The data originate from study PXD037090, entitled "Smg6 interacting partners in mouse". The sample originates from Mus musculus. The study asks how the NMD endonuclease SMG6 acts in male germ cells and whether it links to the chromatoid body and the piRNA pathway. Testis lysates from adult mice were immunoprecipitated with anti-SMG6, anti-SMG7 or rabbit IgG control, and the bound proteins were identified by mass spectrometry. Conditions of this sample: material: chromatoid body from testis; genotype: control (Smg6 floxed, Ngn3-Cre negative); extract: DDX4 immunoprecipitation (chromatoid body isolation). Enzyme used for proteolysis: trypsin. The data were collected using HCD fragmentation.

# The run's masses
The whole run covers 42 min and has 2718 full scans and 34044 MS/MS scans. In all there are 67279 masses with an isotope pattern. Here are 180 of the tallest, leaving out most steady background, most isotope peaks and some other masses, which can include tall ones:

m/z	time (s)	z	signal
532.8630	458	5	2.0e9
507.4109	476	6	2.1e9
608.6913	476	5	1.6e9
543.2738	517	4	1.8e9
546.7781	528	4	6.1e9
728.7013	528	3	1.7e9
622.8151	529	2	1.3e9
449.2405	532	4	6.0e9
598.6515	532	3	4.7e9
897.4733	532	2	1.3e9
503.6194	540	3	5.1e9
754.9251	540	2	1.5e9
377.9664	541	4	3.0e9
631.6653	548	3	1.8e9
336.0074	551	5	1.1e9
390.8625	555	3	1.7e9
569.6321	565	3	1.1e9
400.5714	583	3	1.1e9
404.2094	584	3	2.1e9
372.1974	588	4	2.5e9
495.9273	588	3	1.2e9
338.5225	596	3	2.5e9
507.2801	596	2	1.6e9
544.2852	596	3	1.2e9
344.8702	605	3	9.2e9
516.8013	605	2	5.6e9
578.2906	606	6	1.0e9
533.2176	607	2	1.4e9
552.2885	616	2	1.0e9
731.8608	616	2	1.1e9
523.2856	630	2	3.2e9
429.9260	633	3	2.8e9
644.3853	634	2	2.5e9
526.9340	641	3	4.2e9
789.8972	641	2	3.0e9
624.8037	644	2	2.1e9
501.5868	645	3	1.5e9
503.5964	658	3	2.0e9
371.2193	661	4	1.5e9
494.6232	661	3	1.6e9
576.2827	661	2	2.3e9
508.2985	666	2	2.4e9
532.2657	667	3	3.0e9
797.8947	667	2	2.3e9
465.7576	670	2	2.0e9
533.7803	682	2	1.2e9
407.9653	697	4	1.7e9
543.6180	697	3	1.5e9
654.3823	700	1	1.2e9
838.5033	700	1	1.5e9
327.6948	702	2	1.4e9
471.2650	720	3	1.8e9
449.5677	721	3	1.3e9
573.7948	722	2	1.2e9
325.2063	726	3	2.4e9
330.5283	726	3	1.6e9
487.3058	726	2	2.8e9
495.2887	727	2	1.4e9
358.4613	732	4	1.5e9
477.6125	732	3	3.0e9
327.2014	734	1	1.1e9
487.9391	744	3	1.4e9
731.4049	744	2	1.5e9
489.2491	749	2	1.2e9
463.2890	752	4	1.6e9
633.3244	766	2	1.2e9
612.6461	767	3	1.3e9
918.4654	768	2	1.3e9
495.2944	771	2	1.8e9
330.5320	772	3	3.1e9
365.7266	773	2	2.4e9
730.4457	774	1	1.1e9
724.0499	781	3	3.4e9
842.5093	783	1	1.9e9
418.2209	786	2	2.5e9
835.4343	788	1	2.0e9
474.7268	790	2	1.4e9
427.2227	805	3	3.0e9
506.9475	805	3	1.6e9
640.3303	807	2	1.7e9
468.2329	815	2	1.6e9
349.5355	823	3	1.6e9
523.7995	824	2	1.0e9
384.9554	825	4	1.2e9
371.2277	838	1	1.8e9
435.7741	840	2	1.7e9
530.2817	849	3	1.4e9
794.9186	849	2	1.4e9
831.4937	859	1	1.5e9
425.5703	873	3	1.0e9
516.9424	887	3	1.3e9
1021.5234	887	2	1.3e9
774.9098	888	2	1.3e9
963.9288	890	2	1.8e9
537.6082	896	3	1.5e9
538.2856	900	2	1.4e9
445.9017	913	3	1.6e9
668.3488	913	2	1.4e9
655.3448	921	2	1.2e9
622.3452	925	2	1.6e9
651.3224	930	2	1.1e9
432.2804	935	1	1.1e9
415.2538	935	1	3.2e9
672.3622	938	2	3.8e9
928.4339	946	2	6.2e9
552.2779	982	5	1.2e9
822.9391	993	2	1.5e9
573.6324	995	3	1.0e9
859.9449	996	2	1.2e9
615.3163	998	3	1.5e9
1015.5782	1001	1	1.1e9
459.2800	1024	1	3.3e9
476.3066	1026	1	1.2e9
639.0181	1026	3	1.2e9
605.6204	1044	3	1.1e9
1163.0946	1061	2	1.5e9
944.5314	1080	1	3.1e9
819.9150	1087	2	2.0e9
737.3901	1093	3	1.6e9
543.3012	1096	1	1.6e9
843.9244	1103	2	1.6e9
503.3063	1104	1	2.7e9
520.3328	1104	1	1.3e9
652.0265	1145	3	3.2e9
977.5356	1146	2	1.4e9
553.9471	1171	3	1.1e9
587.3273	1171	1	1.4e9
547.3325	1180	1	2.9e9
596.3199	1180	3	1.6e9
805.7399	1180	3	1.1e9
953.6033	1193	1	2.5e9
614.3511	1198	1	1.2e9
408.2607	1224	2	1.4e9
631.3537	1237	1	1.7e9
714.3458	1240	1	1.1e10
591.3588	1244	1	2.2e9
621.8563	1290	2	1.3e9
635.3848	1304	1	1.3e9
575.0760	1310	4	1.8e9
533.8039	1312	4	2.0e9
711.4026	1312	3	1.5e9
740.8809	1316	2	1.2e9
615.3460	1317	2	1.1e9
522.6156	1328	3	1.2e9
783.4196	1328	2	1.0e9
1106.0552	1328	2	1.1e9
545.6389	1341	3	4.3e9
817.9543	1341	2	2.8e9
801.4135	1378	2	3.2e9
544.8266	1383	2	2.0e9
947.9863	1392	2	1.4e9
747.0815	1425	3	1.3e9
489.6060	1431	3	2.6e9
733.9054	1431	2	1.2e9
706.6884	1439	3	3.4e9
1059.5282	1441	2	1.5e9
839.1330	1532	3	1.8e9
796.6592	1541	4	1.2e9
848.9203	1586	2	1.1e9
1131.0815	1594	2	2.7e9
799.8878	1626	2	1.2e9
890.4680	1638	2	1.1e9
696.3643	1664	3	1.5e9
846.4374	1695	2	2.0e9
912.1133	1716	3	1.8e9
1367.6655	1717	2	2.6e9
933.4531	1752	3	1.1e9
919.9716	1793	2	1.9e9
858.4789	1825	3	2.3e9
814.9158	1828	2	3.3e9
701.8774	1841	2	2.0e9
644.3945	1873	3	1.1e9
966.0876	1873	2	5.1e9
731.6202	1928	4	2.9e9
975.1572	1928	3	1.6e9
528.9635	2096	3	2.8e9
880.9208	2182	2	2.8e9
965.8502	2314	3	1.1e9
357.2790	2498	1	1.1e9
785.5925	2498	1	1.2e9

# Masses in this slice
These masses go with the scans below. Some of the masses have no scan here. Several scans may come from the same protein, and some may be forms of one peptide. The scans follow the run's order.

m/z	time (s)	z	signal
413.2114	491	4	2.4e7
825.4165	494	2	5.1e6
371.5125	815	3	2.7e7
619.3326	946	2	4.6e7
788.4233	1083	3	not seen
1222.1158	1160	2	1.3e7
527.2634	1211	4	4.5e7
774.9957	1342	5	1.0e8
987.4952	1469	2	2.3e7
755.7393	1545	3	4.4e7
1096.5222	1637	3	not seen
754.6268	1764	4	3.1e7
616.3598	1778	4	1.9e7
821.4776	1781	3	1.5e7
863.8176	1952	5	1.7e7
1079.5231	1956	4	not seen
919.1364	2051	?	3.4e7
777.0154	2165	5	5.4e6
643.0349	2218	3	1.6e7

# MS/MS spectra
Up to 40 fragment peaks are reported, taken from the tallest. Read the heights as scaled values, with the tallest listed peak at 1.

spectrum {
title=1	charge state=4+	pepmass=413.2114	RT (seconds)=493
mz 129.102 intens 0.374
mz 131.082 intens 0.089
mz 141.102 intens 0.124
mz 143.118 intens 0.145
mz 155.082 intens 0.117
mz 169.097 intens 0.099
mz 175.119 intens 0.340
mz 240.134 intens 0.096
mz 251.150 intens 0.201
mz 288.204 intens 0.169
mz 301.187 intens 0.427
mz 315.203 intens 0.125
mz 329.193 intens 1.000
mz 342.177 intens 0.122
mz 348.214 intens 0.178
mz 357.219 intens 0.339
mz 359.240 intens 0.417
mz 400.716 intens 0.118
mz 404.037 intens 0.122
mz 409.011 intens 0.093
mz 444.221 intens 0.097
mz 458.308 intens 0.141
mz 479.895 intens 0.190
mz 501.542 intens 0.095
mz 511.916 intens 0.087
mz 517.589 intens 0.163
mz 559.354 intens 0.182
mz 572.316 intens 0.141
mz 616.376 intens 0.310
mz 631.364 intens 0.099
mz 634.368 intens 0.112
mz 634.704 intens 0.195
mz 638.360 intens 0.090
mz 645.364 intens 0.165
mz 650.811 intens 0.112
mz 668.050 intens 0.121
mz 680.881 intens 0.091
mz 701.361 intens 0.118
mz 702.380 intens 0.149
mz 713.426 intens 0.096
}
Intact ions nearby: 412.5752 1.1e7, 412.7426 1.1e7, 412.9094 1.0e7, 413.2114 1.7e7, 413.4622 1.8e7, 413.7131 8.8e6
Fragment matches: y1 = 175.119, y3 = 329.193, y6-H2O 2+ = 342.177, y7 2+ = 400.716, y4 = 444.221, y12 3+ = 479.895, y13 3+ = 517.589, y5 = 572.316, y11 2+ = 650.811, y6 = 701.361
Sequence: VLHNEQEVEKDPGR, 99%
Protein: DNA ligase 3 (Lig3, P97386)

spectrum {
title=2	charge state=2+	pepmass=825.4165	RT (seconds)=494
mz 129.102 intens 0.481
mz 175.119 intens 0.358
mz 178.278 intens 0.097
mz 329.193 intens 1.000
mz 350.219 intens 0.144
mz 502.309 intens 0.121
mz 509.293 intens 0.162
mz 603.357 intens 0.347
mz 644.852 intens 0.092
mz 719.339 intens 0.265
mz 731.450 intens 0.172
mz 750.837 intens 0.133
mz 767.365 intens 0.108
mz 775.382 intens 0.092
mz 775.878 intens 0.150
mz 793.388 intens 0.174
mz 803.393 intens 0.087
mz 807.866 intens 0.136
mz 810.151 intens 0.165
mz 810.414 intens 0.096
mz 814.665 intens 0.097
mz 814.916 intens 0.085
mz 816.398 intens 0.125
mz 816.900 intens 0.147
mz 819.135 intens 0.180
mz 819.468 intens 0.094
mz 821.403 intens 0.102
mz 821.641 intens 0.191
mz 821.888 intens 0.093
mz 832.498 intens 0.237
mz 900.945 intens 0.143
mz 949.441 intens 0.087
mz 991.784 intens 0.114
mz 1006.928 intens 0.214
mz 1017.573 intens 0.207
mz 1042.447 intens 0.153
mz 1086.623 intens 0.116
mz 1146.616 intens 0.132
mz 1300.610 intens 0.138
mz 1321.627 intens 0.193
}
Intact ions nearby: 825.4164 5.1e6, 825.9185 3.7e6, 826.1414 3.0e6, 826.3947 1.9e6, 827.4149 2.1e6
Fragment matches: y1 = 175.119, y3 = 329.193, b3 = 350.219, y12 2+ = 719.339, y13-NH3 2+ = 767.365, y13 2+ = 775.878, precursor-NH3 2+ = 816.900, y11 = 1300.610, b11 = 1321.627
Sequence: VLHNEQEVEKDPGR, 90%
Protein: DNA ligase 3 (Lig3, P97386)

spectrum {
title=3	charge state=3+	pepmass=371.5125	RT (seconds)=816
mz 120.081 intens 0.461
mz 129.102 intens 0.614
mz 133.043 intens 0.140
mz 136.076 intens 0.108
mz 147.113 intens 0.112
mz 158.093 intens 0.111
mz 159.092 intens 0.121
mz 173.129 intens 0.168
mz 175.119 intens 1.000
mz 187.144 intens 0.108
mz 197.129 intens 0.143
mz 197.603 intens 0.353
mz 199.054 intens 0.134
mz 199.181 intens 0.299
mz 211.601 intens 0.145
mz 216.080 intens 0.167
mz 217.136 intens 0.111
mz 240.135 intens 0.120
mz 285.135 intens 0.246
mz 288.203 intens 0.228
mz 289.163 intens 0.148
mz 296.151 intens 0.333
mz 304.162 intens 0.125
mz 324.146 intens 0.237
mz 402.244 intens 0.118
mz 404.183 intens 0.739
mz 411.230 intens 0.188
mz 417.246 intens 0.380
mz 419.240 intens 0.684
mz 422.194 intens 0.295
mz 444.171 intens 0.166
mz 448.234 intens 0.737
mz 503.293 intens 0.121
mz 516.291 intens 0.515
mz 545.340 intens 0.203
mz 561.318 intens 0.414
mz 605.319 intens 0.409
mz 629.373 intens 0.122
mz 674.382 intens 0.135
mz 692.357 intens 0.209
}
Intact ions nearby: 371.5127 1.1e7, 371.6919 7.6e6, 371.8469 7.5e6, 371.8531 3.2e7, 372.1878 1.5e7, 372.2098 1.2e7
Fragment matches: imm F = 120.081, a1 = 133.043, y1-NH3 = 158.093, y1 = 175.119, y2 = 304.162, y6 2+ = 411.230, y3 = 417.246, y4 = 545.340, y5 = 674.382
Sequence: C(+57.02)MFEKLER, 99%
Protein: DNA ligase 3 (Lig3, P97386)
Apparently also in the isolation window: HFHMIC(+57.02)IR, charge 3, m/z 371.85; its peaks: b2 = 285.135, y2 = 288.203, b3 = 422.194, y3 = 448.234, y4 = 561.318, y5 = 692.357

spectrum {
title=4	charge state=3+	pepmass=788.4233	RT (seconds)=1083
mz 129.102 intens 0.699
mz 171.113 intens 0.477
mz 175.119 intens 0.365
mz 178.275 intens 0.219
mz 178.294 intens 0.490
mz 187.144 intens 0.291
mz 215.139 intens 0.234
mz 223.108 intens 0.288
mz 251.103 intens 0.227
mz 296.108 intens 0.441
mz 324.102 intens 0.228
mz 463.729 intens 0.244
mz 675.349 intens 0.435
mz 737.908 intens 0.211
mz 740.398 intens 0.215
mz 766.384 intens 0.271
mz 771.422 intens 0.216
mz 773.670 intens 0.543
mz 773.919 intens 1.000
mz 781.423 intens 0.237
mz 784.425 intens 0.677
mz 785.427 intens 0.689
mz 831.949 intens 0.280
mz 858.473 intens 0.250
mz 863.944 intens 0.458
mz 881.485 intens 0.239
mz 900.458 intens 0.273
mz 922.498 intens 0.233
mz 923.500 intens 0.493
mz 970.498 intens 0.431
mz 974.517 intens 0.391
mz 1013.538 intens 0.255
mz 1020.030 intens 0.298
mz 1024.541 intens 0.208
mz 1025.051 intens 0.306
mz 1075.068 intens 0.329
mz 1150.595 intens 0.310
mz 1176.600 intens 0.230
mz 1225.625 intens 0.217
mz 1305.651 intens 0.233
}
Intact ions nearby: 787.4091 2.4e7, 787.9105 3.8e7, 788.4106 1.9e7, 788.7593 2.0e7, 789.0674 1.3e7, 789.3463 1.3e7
Fragment matches: y1 = 175.119, a2 = 187.144, b2 = 215.139, y6 = 675.349, y14 2+ = 737.908, y15 2+ = 781.423, b8-H2O = 784.425, b8-H2O 13C = 785.427, y16 2+ = 831.949, y17 2+ = 881.485, y20 2+ = 1024.541, y20 2+ 13C = 1025.051, y21 2+ = 1075.068, y11 = 1150.595
Sequence: LTTTGQVTSPVKGASFITSTNPR, 90%
Protein: DNA ligase 3 (Lig3, P97386)

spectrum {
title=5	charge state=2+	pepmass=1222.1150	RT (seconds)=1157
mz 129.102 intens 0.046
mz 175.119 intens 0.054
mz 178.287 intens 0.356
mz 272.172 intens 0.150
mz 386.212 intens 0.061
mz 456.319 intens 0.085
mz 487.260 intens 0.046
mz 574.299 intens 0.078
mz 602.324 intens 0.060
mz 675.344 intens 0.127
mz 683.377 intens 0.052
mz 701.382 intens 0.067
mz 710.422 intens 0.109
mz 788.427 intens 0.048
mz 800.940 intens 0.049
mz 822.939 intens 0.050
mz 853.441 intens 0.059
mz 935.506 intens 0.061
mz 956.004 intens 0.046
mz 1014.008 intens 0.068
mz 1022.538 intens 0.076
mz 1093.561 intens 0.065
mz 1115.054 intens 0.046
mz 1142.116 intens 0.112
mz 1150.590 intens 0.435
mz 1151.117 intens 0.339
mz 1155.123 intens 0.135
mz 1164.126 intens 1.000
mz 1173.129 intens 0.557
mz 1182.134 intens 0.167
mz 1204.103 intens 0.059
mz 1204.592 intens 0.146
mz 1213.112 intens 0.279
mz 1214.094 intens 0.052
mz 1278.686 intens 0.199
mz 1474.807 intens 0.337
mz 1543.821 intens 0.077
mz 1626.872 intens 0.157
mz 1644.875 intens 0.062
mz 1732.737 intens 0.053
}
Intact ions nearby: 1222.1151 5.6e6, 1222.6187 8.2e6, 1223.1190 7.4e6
Relative to scan 4, the neutral mass is about 79.97 Da heavier. Recurring here: that scan's y1, y6 and y11. Shifted by that mass, divided by the ion's charge: scan 4's y21 2+ to 1115.054.
Fragment matches: y1 = 175.119, y2 = 272.172, y3 = 386.212, y4 = 487.260, y5 = 574.299, b6 = 602.324, y6 = 675.344, b7-H2O = 683.377, b7 = 701.382, y7 = 788.427, y16-H3PO4 2+ = 822.939, y8 = 935.506, y19 2+ = 1014.008, y9 = 1022.538, y10 = 1093.561, y21 2+ = 1115.054, y11 = 1150.590, precursor-H3PO4 2+ = 1173.129, precursor-H2O 2+ = 1213.112, y12 = 1278.686, y14 = 1474.807, y15-H3PO4 = 1543.821, y16-H3PO4 = 1644.875
Sequence: LTTTGQVTS(+79.97)PVKGASFITSTNPR, 95%
Protein: DNA ligase 3 (Lig3, P97386)

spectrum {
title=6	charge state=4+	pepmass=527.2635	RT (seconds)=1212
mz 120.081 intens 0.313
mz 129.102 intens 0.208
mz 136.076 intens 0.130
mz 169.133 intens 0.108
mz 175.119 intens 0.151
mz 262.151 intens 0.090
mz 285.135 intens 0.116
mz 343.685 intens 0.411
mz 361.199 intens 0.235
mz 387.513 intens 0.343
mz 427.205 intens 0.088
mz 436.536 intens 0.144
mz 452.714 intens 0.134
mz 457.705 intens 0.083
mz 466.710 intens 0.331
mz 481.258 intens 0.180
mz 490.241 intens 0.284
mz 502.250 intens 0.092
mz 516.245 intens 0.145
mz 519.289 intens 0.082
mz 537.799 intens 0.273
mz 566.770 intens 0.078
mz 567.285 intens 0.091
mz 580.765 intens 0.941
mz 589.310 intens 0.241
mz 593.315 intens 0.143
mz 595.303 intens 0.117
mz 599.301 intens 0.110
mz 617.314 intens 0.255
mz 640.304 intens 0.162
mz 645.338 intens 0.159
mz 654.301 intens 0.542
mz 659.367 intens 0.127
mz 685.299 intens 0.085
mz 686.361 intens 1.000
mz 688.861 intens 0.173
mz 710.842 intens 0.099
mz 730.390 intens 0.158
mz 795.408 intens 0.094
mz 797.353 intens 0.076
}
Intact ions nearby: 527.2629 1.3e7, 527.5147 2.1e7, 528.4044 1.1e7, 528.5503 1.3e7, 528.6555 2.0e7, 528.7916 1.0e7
Fragment matches: imm F = 120.081, y1 = 175.119, b2 = 285.135, y5 2+ = 343.685, y2 = 361.199, b10 3+ = 387.513, b11 3+ = 436.536, b8-H2O 2+ = 457.705, b8 2+ = 466.710, y3 = 490.241, b9 2+ = 516.245, b10 2+ = 580.765, y4 = 589.310, b11 2+ = 654.301, y5 = 686.361, b12 2+ = 710.842
Sequence: HFSNHATHVEFLPVEWR, 99%
Protein: DDHD domain containing 1 (Ddhd1, F8WIJ5)

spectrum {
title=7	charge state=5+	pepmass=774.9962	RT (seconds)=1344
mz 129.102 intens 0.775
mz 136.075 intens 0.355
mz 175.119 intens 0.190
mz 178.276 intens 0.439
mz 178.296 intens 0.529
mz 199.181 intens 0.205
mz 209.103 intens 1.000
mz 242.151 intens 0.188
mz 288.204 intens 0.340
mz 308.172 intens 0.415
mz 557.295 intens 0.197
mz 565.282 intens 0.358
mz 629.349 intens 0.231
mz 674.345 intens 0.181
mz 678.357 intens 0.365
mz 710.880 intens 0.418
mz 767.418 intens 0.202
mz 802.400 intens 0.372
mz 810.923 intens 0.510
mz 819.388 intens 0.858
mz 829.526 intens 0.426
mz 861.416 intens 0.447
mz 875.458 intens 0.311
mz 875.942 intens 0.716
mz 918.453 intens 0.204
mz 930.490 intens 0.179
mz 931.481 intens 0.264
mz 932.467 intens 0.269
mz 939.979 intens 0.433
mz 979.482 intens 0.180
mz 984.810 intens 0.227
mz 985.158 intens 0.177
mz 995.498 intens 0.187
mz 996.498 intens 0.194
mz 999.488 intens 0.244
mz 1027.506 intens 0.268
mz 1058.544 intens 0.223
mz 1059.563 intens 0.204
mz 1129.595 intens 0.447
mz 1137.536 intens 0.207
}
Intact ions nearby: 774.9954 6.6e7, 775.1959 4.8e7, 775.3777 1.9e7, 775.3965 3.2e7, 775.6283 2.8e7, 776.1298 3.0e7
Fragment matches: y1-H2O = 129.102, imm Y = 136.075, b13 2+ = 710.880, b14 2+ = 767.418, y14 2+ = 810.923, y15 2+ = 875.458, y16 2+ = 932.467, b18-H2O 2+ = 995.498
Sequence: ESKIANLM(+15.99)HVPPSLFTEPNEISQYLPIKEAVCEK, 25%
Protein: TIP41-like protein (Tiprl, Q8BH58), if the peptide is right

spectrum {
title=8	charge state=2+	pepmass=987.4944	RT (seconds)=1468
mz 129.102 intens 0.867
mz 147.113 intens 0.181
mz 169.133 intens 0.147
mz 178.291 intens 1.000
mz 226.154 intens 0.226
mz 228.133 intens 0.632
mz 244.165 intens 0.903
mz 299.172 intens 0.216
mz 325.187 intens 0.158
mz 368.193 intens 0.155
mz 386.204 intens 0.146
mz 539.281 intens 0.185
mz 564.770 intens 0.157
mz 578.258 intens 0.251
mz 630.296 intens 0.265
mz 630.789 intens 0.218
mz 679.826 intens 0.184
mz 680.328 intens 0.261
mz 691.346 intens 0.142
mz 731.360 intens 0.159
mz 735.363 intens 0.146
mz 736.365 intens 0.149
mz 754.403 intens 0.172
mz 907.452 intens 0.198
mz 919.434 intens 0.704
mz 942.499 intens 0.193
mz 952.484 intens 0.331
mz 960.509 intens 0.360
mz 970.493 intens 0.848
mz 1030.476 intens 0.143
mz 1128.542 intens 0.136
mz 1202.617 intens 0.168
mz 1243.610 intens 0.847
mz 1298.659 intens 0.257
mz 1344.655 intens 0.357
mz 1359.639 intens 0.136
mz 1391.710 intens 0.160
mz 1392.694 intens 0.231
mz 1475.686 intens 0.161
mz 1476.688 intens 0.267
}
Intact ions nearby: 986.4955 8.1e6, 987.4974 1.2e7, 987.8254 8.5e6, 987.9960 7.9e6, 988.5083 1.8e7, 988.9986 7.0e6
Fragment matches: y1-H2O = 129.102, y1 = 147.113, b2 = 228.133, b3 = 299.172, internal PVQ = 325.187, b4-H2O = 368.193, b4 = 386.204, y10-H2O 2+ = 564.770, y5 = 578.258, y6 = 691.346, y8 = 919.434, y9-NH3 = 1030.476, y10-H2O = 1128.542, y11 = 1243.610, y12 = 1344.655, y13 = 1475.686, y13 13C = 1476.688
Sequence: VQASLMTPVQPMLAEAC(+57.02)K, 99%
Protein: DNA ligase 3 (Lig3, P97386)

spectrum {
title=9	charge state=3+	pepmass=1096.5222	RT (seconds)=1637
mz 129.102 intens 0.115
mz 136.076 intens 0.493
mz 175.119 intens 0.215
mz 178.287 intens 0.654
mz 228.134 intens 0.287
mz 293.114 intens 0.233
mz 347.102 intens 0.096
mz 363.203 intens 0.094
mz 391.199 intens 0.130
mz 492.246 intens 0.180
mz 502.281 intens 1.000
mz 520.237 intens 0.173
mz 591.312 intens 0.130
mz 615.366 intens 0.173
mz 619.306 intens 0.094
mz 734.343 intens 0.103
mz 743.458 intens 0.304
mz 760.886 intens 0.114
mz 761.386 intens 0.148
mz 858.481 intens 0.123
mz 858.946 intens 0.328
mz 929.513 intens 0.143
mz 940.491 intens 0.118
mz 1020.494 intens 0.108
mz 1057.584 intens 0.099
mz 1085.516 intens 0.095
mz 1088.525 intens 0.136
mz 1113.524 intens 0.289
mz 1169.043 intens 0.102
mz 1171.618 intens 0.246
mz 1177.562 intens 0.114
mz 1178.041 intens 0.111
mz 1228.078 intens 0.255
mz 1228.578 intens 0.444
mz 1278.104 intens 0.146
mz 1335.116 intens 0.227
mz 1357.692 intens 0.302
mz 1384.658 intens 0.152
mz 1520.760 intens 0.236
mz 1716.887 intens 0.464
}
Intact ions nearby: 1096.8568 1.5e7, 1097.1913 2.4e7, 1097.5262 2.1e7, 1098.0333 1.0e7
Fragment matches: imm Y = 136.076, y1 = 175.119, b3 = 228.134, internal YE = 293.114, internal GEC(+57.02) = 347.102, a4 = 363.203, b4 = 391.199, a5 = 492.246, y4 = 502.281, b5 = 520.237, a6 = 591.312, y5 = 615.366, b6 = 619.306, b7 = 734.343, y6 = 743.458, y12 2+ = 760.886, y12 2+ 13C = 761.386, y7 = 858.481, y14 2+ = 858.946, y8 = 929.513, y15 2+ = 940.491, y16 2+ = 1020.494, y9 = 1057.584, y18 2+ = 1113.524, y19-NH3 2+ = 1169.043, y10 = 1171.618, y19 2+ = 1177.562, y20 2+ = 1228.078, y20 2+ 13C = 1228.578, y22 2+ = 1335.116, y11 = 1357.692, y23 2+ = 1384.658, y12 = 1520.760, y14 = 1716.887
Sequence: GGLYEVDVTQGEC(+57.02)YPVYWNQADKIPVMR, 99%
Protein: DDHD domain containing 1 (Ddhd1, F8WIJ5)

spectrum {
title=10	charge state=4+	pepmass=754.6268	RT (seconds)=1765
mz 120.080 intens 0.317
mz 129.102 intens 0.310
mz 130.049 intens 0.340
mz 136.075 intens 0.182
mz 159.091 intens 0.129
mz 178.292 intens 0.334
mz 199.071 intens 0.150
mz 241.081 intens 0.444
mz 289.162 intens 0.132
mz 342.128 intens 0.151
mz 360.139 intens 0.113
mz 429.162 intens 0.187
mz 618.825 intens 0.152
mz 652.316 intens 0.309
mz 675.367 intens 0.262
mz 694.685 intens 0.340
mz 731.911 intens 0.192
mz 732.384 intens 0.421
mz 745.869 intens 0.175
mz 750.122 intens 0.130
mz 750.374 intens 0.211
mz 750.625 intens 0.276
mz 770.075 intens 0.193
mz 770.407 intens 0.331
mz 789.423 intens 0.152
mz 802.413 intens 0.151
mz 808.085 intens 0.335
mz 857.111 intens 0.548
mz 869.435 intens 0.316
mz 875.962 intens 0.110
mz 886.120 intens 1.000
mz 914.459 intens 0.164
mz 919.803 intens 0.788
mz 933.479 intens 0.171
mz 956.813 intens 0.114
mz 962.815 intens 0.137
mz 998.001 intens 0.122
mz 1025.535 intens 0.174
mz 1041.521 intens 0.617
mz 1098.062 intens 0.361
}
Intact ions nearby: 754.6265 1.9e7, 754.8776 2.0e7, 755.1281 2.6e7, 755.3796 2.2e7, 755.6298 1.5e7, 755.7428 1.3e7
Fragment matches: imm F = 120.080, b1 = 130.049, b2-H2O = 241.081, y2 = 289.162, b3-H2O = 342.128, b3 = 360.139, b4-H2O = 429.162, y10 2+ = 618.825, y5 = 652.316, y11 2+ = 675.367, y17 3+ = 694.685, y12 2+ = 731.911, y18 3+ = 732.384, precursor-H2O 4+ = 750.122, precursor-H2O 4+ 13C = 750.374, precursor-H2O 4+ 13C2 = 750.625, y19 3+ = 770.075, y19 3+ 13C = 770.407, y13 2+ = 789.423, y20 3+ = 808.085, y21 3+ = 857.111, y14 2+ = 869.435, y22 3+ = 886.120, y23 3+ = 919.803, y15 2+ = 933.479, y24 3+ = 962.815, y16 2+ = 998.001, y17 2+ = 1041.521, y18 2+ = 1098.062
Sequence: (+42.01)-SETSFNLISEKC(+57.02)DILSILRDHPENR, 99%
Protein: Ubiquitin thioesterase OTUB2 (Otub2, Q9CQX0)

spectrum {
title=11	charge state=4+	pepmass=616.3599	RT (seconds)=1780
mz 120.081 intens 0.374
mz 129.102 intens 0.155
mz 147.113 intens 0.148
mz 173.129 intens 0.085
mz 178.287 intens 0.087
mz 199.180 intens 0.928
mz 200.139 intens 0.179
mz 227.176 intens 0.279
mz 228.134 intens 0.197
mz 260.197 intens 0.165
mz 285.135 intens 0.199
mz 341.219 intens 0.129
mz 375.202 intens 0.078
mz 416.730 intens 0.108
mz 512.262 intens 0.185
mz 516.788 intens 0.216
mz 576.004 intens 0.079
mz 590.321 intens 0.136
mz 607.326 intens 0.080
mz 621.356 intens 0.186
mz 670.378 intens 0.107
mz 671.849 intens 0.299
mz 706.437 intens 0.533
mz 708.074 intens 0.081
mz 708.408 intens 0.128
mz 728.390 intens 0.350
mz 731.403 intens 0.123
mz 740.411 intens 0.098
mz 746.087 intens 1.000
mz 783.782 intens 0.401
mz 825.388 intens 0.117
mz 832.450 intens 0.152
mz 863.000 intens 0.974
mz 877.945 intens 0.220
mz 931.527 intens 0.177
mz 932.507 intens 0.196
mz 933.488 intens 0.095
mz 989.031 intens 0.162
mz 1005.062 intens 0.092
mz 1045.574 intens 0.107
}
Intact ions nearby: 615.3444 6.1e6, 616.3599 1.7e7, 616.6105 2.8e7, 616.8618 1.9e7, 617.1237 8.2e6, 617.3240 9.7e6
Fragment matches: imm F = 120.081, y1-H2O = 129.102, y1 = 147.113, a2 = 199.180, internal LN-CO = 200.139, b2 = 227.176, internal LN = 228.134, y2 = 260.197, internal FH = 285.135, b3 = 341.219, internal NIF = 375.202, internal NIFH = 512.262, y16 3+ = 621.356, y17 3+ = 670.378, y12 2+ = 706.437, y18 3+ = 708.074, y18 3+ 13C = 708.408, y19 3+ = 746.087, y20 3+ = 783.782, y15 2+ = 863.000, y16 2+ = 931.527, b17 2+ = 989.031, y17 2+ = 1005.062, b18 2+ = 1045.574
Sequence: LLNIFHPTDPVAYRLEPLILK, 99%
Protein: DDHD domain containing 1 (Ddhd1, F8WIJ5)

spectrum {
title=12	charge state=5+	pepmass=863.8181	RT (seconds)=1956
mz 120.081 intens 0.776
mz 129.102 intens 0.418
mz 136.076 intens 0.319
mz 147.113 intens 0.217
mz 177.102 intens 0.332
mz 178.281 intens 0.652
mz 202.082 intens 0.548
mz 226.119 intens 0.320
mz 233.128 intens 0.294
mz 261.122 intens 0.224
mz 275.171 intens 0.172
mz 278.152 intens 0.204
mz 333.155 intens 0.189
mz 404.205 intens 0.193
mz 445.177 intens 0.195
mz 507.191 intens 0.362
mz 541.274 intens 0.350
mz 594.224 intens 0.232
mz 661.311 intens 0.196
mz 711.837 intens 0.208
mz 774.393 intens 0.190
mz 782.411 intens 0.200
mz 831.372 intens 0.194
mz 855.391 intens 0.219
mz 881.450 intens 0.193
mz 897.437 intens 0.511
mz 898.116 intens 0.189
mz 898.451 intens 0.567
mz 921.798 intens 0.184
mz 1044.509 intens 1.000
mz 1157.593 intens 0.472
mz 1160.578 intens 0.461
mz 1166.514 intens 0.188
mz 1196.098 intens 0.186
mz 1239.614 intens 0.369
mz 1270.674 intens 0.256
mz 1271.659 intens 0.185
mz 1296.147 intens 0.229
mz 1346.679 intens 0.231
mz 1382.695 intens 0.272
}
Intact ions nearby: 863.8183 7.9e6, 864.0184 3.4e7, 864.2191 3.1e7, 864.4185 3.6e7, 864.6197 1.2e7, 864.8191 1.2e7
Fragment matches: imm F = 120.081, y1-H2O = 129.102, imm Y = 136.076, y1 = 147.113, b2 = 202.082, internal PQ = 226.119, internal PY-CO = 233.128, internal PY = 261.122, y3 = 275.171, internal GFQ = 333.155, b4-NH3 = 445.177, internal PYMD = 507.191, y5 = 541.274, internal PYMDS = 594.224, y7 = 782.411, y8 = 897.437, y24 3+ = 898.116, y24 3+ 13C = 898.451, y25 3+ = 921.798, y9 = 1044.509, y10 = 1157.593, y20 2+ = 1160.578, y21 2+ = 1196.098, y22 2+ = 1239.614, y11 = 1270.674, y23 2+ = 1296.147, y24 2+ = 1346.679, y12-NH3 = 1382.695
Sequence: SNPYMDSPQSIGFQATISAPHMHAYALELLFDQLHEGAK, 90%
Protein: Protein-L-isoaspartate(D-aspartate) O-methyltransferase (Pcmt1, P23506)

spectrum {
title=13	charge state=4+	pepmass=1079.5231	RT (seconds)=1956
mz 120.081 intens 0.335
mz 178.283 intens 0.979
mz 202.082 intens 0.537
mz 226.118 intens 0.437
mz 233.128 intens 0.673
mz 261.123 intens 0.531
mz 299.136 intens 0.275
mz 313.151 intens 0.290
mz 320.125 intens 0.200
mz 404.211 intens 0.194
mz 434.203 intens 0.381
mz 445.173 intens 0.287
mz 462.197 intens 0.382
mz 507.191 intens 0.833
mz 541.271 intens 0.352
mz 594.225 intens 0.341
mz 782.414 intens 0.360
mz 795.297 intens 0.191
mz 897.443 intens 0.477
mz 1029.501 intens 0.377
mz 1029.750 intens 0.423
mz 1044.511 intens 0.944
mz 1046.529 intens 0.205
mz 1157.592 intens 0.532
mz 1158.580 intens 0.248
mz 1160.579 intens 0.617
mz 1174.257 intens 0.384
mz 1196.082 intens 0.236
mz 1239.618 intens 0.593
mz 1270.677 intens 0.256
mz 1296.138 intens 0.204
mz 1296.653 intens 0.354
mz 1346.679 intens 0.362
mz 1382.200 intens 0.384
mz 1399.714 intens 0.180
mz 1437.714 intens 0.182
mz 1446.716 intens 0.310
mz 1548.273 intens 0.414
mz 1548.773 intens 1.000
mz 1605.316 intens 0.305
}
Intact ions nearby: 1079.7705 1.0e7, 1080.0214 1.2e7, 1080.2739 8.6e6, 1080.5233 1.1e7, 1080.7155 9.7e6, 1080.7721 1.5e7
The same neutral mass as scan 12, at another charge and at about the same time. Shared peaks include that scan's y7, y8, y9, y10, y11, y20 2+, y22 2+ and y24 2+.
Fragment matches: imm F = 120.081, b2 = 202.082, internal PQ = 226.118, internal PY-CO = 233.128, internal PY = 261.123, b3 = 299.136, internal SPQ = 313.151, y4 = 404.211, a4 = 434.203, b4-NH3 = 445.173, b4 = 462.197, internal PYMD = 507.191, y5 = 541.271, internal PYMDS = 594.225, y7 = 782.414, b7 = 795.297, y8 = 897.443, y9 = 1044.511, y10 = 1157.592, y20 2+ = 1160.579, y32 3+ = 1174.257, y22 2+ = 1239.618, y11 = 1270.677, y24 2+ = 1346.679, y25 2+ = 1382.200, y12 = 1399.714, y26-NH3 2+ = 1437.714, y28 2+ = 1548.273, y28 2+ 13C = 1548.773
Sequence: SNPYMDSPQSIGFQATISAPHMHAYALELLFDQLHEGAK, 99%
Protein: Protein-L-isoaspartate(D-aspartate) O-methyltransferase (Pcmt1, P23506)

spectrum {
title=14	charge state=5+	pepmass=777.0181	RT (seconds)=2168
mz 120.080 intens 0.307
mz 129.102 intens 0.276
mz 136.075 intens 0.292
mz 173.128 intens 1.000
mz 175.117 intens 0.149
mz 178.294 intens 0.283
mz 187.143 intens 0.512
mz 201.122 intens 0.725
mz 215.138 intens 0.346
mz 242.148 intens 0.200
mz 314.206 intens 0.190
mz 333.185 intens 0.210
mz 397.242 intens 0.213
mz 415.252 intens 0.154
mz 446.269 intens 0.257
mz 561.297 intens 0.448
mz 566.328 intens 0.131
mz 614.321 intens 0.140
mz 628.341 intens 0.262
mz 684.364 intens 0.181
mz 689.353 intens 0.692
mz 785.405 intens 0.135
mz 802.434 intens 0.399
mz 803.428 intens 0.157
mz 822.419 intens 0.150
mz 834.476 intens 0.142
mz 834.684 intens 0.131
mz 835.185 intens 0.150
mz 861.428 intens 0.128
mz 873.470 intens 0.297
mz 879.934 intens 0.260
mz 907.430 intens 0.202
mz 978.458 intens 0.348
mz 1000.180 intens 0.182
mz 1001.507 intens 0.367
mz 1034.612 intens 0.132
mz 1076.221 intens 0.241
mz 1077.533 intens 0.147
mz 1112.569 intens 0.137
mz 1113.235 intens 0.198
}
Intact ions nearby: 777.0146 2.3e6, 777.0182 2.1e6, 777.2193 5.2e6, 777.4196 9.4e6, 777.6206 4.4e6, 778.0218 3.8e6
Fragment matches: imm F = 120.080, a2 = 173.128, y1 = 175.117, internal LT-CO = 187.143, b2 = 201.122, internal LT = 215.138, internal IQ = 242.148, b3 = 314.206, y3 = 333.185, b4-H2O = 397.242, b4 = 415.252, y4 = 446.269, y5 = 561.297, y6 = 689.353, y7-NH3 = 785.405, y7 = 802.434, y8 = 873.470, y15 2+ = 879.934, y10-NH3 = 1112.569
Sequence: SLLTIQEVDAFLLHLSKLTKEDEQQQALQDIASR, 90%
Protein: DNA ligase 3 (Lig3, P97386)

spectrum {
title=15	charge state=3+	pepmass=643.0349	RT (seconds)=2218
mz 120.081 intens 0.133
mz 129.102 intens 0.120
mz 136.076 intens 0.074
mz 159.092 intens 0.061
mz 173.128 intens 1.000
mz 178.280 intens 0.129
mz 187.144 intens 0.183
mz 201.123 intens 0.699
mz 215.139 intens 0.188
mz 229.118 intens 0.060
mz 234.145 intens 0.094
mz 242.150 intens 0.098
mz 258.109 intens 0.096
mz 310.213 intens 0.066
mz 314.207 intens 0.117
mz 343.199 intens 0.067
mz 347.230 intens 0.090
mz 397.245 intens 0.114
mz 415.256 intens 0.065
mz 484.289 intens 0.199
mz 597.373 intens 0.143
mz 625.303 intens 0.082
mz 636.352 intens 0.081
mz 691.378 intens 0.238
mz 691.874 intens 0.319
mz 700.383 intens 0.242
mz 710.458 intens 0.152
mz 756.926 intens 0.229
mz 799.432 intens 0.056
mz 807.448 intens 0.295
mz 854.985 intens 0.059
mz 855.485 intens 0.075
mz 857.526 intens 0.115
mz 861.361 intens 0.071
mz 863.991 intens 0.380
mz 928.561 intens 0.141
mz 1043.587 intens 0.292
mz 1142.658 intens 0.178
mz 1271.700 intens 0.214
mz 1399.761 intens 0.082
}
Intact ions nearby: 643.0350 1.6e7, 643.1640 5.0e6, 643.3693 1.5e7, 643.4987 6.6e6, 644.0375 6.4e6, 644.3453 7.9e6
Relative to scan 14, the neutral mass is about 1953.97 Da lighter. Recurring here: scan 14's b2, b3 and b4.
Fragment matches: imm F = 120.081, y1-H2O = 129.102, a2 = 173.128, internal LT-CO = 187.144, b2 = 201.123, internal LT = 215.139, internal EV = 229.118, y2 = 234.145, internal IQ = 242.150, internal QE = 258.109, b3 = 314.207, internal TIQ = 343.199, y3 = 347.230, b4-H2O = 397.245, b4 = 415.256, y4 = 484.289, y5 = 597.373, y11 2+ = 636.352, y12-H2O 2+ = 691.378, y12-NH3 2+ = 691.874, y12 2+ = 700.383, y6 = 710.458, y13 2+ = 756.926, y14 2+ = 807.448, y15-H2O 2+ = 854.985, y15-NH3 2+ = 855.485, y7 = 857.526, y15 2+ = 863.991, y8 = 928.561, y9 = 1043.587, y10 = 1142.658, y11 = 1271.700, y12 = 1399.761
Sequence: SLLTIQEVDAFLLHLSK, 99%
Protein: DNA ligase 3 (Lig3, P97386)

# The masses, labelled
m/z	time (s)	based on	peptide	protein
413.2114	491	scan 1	VLHNEQEVEKDPGR	Lig3
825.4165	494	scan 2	VLHNEQEVEKDPGR	Lig3
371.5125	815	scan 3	C(+57.02)MFEKLER	Lig3
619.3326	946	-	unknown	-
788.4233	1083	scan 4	LTTTGQVTSPVKGASFITSTNPR	Lig3
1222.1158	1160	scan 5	LTTTGQVTS(+79.97)PVKGASFITSTNPR	Lig3
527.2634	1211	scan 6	HFSNHATHVEFLPVEWR	Ddhd1
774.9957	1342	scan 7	ESKIANLM(+15.99)HVPPSLFTEPNEISQYLPIKEAVCEK (only a guess)	Tiprl, if the peptide is right
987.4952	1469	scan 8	VQASLMTPVQPMLAEAC(+57.02)K	Lig3
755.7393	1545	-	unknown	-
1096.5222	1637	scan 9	GGLYEVDVTQGEC(+57.02)YPVYWNQADKIPVMR	Ddhd1
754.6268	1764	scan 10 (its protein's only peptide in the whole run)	(+42.01)-SETSFNLISEKC(+57.02)DILSILRDHPENR	Otub2 (rests on one peptide)
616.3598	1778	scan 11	LLNIFHPTDPVAYRLEPLILK	Ddhd1
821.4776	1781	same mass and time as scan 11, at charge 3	LLNIFHPTDPVAYRLEPLILK	Ddhd1
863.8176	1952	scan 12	SNPYMDSPQSIGFQATISAPHMHAYALELLFDQLHEGAK	Pcmt1
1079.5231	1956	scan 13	SNPYMDSPQSIGFQATISAPHMHAYALELLFDQLHEGAK	Pcmt1
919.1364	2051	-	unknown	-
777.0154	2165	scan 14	SLLTIQEVDAFLLHLSKLTKEDEQQQALQDIASR	Lig3
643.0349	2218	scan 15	SLLTIQEVDAFLLHLSK	Lig3

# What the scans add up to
- Scans 1, 2, 3, 4, 5, 8, 14 and 15: 6 peptides of DNA ligase 3 (Lig3, P97386). These scans cover residues 143-150, 203-225, 375-408, 459-472 and 478-495 of its 1015 residues.
- Scans 6, 9 and 11: 3 peptides of DDHD domain containing 1 (Ddhd1, F8WIJ5). These scans cover residues 245-272, 460-476 and 672-692 of its 918 residues.